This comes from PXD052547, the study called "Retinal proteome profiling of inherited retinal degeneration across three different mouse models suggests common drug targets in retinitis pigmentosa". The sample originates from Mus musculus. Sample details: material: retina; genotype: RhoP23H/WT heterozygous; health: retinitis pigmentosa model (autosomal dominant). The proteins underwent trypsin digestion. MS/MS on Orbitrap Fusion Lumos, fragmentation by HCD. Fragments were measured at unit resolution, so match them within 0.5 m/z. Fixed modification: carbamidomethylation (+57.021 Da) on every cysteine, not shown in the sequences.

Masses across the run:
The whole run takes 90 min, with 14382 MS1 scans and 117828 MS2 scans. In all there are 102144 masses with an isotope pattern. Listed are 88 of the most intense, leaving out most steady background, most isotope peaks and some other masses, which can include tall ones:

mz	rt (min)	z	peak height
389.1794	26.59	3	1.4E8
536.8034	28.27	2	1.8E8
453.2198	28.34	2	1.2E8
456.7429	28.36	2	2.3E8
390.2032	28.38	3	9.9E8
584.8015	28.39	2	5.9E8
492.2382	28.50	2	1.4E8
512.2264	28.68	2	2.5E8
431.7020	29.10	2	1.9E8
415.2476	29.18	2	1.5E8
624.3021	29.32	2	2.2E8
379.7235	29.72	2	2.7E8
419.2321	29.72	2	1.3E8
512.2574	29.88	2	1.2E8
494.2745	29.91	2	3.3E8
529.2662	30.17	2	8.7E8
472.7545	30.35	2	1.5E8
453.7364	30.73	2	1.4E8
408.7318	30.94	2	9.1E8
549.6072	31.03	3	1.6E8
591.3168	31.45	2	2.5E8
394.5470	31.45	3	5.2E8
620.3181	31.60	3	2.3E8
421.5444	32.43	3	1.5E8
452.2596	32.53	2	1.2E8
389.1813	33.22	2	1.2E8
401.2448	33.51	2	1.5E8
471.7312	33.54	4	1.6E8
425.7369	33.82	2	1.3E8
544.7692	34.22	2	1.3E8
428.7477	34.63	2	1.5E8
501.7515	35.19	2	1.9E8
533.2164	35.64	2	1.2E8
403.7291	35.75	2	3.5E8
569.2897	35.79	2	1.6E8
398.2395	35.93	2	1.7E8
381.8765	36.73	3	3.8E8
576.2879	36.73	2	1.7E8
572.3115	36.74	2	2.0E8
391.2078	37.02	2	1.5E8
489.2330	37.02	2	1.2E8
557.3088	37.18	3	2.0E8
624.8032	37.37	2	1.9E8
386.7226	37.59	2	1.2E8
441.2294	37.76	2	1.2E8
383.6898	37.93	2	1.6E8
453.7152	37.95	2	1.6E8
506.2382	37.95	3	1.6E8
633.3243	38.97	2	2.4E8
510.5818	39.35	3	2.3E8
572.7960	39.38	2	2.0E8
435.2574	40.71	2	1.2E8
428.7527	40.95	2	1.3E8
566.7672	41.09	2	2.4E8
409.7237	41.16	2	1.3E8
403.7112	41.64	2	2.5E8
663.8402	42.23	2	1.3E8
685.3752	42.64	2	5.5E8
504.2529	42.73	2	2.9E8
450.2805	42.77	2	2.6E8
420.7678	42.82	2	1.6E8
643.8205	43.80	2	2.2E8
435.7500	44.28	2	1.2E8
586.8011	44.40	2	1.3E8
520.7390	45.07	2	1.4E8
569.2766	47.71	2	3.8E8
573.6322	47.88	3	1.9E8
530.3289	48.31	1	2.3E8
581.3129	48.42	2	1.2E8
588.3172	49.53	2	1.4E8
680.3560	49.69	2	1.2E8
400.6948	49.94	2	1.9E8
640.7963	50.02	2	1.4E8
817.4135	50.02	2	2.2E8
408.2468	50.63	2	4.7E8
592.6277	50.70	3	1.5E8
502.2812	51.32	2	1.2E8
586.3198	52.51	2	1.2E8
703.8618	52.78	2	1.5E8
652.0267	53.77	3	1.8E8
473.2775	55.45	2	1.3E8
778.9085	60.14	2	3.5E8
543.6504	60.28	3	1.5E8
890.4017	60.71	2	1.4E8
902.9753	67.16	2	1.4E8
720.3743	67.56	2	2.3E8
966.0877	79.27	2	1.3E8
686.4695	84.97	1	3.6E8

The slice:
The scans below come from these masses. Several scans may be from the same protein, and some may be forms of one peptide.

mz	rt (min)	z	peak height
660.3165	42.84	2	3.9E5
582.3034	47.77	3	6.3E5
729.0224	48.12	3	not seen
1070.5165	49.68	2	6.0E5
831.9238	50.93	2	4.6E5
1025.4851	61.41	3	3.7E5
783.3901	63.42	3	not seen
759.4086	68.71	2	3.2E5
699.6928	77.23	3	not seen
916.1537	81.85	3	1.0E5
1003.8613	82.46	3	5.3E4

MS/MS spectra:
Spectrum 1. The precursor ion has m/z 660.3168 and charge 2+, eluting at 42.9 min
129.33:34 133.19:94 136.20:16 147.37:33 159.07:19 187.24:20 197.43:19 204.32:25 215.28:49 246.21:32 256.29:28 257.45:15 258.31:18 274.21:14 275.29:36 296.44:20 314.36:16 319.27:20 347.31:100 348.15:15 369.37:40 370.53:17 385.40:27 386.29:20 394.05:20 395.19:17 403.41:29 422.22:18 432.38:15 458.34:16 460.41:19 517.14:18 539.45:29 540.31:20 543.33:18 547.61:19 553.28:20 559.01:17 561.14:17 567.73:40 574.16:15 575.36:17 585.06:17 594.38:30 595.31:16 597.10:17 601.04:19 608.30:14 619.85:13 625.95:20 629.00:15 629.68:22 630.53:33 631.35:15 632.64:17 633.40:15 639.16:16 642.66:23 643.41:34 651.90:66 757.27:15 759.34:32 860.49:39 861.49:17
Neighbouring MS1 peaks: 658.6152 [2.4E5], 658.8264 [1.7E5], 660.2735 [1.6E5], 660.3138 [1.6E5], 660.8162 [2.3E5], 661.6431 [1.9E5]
Proposed sequence: DACITENLQQK (0.99)
Source protein: A-kinase anchor protein SPHKAP (Sphkap, Q6NSW3)
Fragment annotation: y1-H2O 129.33; y1 147.37; b2 187.24; y2-NH3 258.31; y2 275.29; a3 319.27; b3 347.31; y3-H2O 385.40; y3 403.41; a4 432.38; b4 460.41; b5-H2O 543.33; y9++ 567.73; y5 630.53; y5 iso1 631.35; y7 860.49; y7 iso1 861.49

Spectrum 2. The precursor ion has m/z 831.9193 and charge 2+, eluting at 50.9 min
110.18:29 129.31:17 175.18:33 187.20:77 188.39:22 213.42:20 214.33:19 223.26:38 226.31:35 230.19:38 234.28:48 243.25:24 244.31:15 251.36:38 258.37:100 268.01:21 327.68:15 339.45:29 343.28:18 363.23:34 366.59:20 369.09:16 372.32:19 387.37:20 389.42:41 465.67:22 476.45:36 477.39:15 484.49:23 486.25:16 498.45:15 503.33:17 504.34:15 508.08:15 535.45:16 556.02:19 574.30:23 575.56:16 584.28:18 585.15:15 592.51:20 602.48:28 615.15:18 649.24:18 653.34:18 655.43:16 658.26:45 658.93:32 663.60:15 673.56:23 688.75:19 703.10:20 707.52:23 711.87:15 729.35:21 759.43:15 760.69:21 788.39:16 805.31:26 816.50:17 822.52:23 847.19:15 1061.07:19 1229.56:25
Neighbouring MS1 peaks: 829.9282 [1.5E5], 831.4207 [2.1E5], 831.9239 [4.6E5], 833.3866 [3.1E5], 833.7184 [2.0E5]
Proposed sequence: SGLENTNVSANVLESK isolated at M+1 (0.65) / SGLENTN[Deamidated]VSANVLESK (0.20)
A deamidated peptide is hard to tell from a heavier isotope of the unmodified one.
Source protein: A-kinase anchor protein SPHKAP (Sphkap, Q6NSW3)
Fragment annotation (first sequence): y1-H2O 129.31; a3 230.19; y2 234.28; b3 258.37; y3 363.23; b4 387.37; y4 476.45; y4 iso1 477.39; y5 575.56; b6 602.48; y13++ 703.10; y7 760.69; precursor-H2O++ 822.52

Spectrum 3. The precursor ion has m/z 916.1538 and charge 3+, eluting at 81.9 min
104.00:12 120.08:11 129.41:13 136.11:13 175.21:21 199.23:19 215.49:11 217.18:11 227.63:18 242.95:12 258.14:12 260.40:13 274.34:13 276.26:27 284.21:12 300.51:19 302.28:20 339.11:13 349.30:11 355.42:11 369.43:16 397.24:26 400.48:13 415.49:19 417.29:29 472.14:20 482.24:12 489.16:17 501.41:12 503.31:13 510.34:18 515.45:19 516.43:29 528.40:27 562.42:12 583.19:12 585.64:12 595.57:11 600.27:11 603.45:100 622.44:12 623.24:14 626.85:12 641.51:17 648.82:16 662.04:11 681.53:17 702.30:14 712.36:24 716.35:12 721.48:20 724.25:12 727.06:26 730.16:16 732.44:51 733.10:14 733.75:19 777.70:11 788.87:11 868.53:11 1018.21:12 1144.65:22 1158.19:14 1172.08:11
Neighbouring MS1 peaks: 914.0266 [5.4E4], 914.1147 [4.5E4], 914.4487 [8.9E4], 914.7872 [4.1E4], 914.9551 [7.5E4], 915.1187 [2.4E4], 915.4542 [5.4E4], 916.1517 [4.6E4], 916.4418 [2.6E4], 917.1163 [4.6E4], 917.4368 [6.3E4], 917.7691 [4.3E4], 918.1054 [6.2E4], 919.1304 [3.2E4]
Proposed sequence: EATLILARPDAYSSLGELLESVNQR isolated at M+1 (0.50) / EATLILAR[Deamidated]PDAYSSLGELLESVNQR (0.35)
A deamidated peptide is hard to tell from a heavier isotope of the unmodified one.
Source protein: A-kinase anchor protein SPHKAP (Sphkap, Q6NSW3)
Fragment annotation (first sequence): Y immonium 136.11; y1 175.21; b3-H2O 284.21; b3 or y5++ 302.28; y3 417.29; b5-H2O 510.34; y4 516.43; b5 528.40; y5 603.45; b6 641.51; y6 732.44; b8 868.53; y10 1144.65

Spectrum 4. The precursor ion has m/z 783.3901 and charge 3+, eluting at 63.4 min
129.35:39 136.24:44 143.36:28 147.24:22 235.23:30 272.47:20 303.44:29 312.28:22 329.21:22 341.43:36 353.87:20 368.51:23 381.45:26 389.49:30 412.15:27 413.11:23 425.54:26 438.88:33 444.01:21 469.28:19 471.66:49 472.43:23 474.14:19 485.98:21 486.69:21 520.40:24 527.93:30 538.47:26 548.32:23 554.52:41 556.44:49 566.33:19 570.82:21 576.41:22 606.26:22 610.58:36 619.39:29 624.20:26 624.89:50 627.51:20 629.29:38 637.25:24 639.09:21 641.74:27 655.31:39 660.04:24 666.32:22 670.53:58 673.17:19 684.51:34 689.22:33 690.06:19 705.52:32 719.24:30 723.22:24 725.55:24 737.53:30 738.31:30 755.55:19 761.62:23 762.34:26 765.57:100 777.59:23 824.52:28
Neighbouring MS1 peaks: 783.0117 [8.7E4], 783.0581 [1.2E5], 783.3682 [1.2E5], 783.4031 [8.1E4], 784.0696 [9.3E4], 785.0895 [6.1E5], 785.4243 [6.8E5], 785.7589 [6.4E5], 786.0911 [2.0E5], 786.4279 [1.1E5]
Proposed sequence: AVTGYKDPYTGEQISLFQAMK isolated at M+1 (0.70) / AVTGYKDPYTGEQ[Deamidated]ISLFQAMK (0.10)
Source protein: Plectin (Plec, Q9QXS1), if the peptide is right
Fragment annotation (first sequence): Y immonium 136.24; y1 147.24; b4 329.21; y8++ 469.28; b5-H2O 474.14; y5-H2O 606.26; y5 624.20; b12++ 641.74; y6 737.53; b14++ 762.34; y7 824.52

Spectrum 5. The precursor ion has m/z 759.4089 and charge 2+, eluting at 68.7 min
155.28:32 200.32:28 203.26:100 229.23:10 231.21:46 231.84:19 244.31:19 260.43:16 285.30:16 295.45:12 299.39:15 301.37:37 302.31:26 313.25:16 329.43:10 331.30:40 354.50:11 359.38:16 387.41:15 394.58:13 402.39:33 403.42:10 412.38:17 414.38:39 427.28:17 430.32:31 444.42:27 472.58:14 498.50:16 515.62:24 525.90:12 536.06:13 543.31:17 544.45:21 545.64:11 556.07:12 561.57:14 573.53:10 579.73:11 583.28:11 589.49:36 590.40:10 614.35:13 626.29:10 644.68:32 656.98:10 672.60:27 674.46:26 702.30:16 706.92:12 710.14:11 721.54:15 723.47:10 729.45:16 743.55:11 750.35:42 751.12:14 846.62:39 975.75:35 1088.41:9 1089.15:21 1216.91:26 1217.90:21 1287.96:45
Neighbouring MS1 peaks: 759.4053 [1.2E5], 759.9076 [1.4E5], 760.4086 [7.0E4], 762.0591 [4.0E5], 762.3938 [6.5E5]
Proposed sequence: VMAGALEGDLFIGPK (0.70) / VMAGALEGDIFIGPK (0.30)
The sequence fits with Ile and with Leu.
Source protein: Alpha-centractin (Actr1a, P61164) (or a close relative)
Fragment annotation (first sequence): a2 203.26; b2 231.21; y2 244.31; y3 301.37; a4 331.30; b4 359.38; a5 402.39; b5-H2O 412.38; y4 414.38; b5 430.32; b6 543.31; y5-NH3 544.45; y5 561.57; y13++ 644.68; b7 672.60; y6 674.46; y14++ 710.14; b8 729.45; precursor-H2O++ 750.35; y8 846.62; y9 975.75; y12 1216.91; y13 1287.96

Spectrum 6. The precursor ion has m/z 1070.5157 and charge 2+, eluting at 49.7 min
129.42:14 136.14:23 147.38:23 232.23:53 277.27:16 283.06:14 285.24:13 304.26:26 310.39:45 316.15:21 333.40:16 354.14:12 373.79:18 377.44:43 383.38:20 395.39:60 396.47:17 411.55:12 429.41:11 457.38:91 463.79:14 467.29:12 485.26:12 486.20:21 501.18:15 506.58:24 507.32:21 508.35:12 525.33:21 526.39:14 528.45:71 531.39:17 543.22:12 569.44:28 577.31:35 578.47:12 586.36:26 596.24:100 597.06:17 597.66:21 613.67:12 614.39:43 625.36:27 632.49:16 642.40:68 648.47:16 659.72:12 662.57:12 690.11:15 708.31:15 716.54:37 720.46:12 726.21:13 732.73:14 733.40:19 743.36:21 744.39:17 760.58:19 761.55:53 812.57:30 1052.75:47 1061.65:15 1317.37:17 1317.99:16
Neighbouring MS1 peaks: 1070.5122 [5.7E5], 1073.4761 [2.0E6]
Proposed sequence: ACYLSINPQKDETLETEK isolated at M+1 (0.80)
Source protein: Alpha-centractin (Actr1a, P61164), if the peptide is right
Fragment annotation: y1-H2O 129.42; Y immonium 136.14; y1 147.38; b2 232.23; y3 377.44; b3 395.39; b3 iso1 396.47; y4 506.58; b5-H2O 577.31; b5-H2O iso1 578.47; y11++ 659.72; y12++ 716.54; y6 720.46; y11 1317.99

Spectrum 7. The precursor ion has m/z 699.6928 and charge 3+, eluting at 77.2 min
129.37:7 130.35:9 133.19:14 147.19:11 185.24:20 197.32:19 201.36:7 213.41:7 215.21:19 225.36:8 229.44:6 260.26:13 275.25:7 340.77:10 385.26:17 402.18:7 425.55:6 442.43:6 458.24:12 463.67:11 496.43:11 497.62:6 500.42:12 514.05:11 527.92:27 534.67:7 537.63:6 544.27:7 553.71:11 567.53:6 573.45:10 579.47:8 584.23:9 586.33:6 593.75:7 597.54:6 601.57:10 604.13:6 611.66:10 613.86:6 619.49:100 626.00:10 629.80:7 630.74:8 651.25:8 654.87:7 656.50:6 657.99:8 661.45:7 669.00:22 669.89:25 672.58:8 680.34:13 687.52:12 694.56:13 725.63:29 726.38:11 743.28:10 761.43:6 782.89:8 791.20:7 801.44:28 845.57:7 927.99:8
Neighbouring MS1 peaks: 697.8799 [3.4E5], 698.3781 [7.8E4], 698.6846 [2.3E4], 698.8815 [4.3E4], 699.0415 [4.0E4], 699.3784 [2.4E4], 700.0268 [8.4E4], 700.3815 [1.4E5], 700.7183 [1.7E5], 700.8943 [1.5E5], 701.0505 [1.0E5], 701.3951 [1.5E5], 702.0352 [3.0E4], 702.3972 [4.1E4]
Proposed sequence: ELCGGMISEQIAQLAAHLR (0.90)
Source protein: Collagen, type IX, alpha 3 (Col9a3, A2ACT7)
Fragment annotation: a2 215.21; y6++ 340.77; y4 496.43; y14+++ 527.92; b10-H2O++ 544.27; b10++ 553.71; y5 567.53; y12++ 669.00; y6 680.34; y13++ 725.63; b7-H2O 743.28; b7 761.43; y14++ 791.20; b15++ 801.44; y17++ 927.99

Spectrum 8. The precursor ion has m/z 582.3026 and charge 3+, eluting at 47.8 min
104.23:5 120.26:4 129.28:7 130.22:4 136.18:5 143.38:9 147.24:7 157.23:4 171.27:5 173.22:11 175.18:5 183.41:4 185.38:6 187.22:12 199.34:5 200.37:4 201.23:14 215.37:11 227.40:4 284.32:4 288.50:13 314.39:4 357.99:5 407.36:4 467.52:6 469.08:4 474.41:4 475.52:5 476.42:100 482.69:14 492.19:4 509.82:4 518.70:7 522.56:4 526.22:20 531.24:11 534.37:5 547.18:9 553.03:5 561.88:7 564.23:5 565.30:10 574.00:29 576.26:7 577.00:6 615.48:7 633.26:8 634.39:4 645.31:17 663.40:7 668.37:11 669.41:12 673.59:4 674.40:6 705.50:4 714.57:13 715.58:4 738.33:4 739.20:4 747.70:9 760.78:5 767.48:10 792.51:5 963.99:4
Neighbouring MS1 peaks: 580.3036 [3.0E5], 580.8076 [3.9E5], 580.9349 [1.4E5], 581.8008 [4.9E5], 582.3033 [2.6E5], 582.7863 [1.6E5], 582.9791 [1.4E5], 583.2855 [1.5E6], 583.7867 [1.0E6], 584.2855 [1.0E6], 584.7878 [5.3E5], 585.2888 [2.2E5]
Proposed sequence: unidentified

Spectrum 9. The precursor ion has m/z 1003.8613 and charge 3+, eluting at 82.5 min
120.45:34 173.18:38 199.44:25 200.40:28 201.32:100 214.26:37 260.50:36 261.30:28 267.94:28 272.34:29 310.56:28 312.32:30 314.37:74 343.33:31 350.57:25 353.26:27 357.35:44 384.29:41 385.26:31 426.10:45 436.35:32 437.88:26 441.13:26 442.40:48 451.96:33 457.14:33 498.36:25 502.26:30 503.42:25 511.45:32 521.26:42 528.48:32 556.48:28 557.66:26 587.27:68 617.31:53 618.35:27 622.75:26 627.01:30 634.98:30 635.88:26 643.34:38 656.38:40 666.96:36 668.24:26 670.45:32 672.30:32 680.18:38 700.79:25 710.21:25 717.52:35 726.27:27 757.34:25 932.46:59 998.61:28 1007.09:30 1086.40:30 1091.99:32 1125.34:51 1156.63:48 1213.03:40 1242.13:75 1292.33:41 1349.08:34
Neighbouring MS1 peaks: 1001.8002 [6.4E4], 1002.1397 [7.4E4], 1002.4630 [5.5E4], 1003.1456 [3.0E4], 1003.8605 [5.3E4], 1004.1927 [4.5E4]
Proposed sequence: TVLLTGLEGIPVDEETGEDLLN[Deamidated]IHFQR (0.80)
Source protein: N-myc-interactor (Nmi, O35309), if the peptide is right
Fragment annotation: F immonium 120.45; a2 173.18; b2 201.32; b3 314.37; b5 528.48; y4 587.27; y17++ 1007.09; y19++ 1091.99; y9 or y20++ 1156.63; y21++ 1213.03; y23++ 1292.33; y24++ 1349.08

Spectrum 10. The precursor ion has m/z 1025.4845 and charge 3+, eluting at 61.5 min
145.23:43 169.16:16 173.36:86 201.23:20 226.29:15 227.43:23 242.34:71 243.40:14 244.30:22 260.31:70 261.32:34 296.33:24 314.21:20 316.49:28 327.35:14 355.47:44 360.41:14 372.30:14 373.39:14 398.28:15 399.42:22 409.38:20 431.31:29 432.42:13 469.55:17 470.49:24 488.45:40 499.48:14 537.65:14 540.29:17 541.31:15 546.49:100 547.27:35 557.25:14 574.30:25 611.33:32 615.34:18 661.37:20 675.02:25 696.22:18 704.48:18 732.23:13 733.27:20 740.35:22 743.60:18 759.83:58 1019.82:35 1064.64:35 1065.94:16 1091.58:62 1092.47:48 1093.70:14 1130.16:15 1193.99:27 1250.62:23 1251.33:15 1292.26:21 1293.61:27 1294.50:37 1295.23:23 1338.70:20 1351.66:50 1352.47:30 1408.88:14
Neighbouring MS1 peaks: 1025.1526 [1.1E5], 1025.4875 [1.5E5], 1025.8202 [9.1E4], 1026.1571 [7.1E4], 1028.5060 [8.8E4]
Proposed sequence: TASIDSNQEPYAHAAPESIPATFEDAVNK isolated at M+1 (0.30) / TASIDSN[Deamidated]QEPYAHAAPESIPATFEDAVNK (0.20) / TASIDSNQ[Deamidated]EPYAHAAPESIPATFEDAVNK (0.15) / TASIDSNQEPYAHAAPESIPATFEDAVN[Deamidated]K (0.10)
Source protein: NAD-dependent malic enzyme, mitochondrial (Me2, Q99KE1), if the peptide is right
Fragment annotation (first sequence): a2 145.23; b2 173.36; b3-H2O 242.34; y2-NH3 244.30; b3 260.31; y3 360.41; b4 373.39; y4 431.31; b5-H2O 470.49; b5 488.45; y5 546.49; b14++ 743.60; y14++ 759.83; y20++ 1064.64; y10 1091.58; y10 iso1 1092.47; y24++ 1293.61

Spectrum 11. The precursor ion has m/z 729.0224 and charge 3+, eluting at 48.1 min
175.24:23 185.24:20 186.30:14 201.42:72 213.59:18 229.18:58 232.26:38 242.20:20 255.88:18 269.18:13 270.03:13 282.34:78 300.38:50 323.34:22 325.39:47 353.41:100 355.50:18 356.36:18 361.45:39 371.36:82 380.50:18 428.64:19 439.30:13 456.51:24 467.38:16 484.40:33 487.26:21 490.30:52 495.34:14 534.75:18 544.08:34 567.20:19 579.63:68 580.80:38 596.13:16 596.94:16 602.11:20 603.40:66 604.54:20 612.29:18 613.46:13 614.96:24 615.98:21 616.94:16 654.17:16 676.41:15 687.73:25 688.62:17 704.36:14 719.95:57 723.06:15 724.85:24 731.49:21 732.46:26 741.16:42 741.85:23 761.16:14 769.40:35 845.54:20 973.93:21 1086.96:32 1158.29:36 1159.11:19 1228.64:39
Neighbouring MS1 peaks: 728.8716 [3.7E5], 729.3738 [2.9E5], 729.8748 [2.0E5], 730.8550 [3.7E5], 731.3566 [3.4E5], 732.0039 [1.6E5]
Proposed sequence: SSGTGASVGPPQPSDQDTLVQR isolated at M+1 (0.45)
Source protein: PDZ and LIM domain protein 5 (Pdlim5, Q8CI51), if the peptide is right
Fragment annotation: y1 or b2 175.24; b3 232.26; b9 704.36; precursor-H2O+++ 723.06; y6 731.49; y13++ 741.16; y14++ 769.40; y10 1158.29; y10 iso1 1159.11

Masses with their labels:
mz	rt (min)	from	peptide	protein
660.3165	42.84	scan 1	DACITENLQQK	Sphkap
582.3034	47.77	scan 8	unlabelled	-
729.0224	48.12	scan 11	SSGTGASVGPPQPSDQDTLVQR isolated at M+1 (only a guess)	Pdlim5, if the peptide is right
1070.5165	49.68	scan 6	ACYLSINPQKDETLETEK isolated at M+1 (uncertain)	Actr1a, if the peptide is right
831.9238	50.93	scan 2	SGLENTNVSANVLESK isolated at M+1 (uncertain)	Sphkap
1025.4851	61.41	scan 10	TASIDSNQEPYAHAAPESIPATFEDAVNK isolated at M+1 (only a guess)	Me2, if the peptide is right
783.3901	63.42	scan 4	AVTGYKDPYTGEQISLFQAMK isolated at M+1 (uncertain)	Plec, if the peptide is right
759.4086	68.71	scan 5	VMAGALEGDLFIGPK (I or L uncertain)	Actr1a (or a close relative)
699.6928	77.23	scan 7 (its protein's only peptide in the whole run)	ELCGGMISEQIAQLAAHLR	Col9a3 (rests on one peptide)
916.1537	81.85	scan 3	EATLILARPDAYSSLGELLESVNQR isolated at M+1 (uncertain)	Sphkap
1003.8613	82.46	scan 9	TVLLTGLEGIPVDEETGEDLLN[Deamidated]IHFQR (uncertain)	Nmi, if the peptide is right

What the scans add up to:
- Scans 1, 2 and 3: 3 peptides of A-kinase anchor protein SPHKAP (Sphkap, Q6NSW3). These scans cover residues 91-101, 230-245 and 622-646 of its 1687 residues.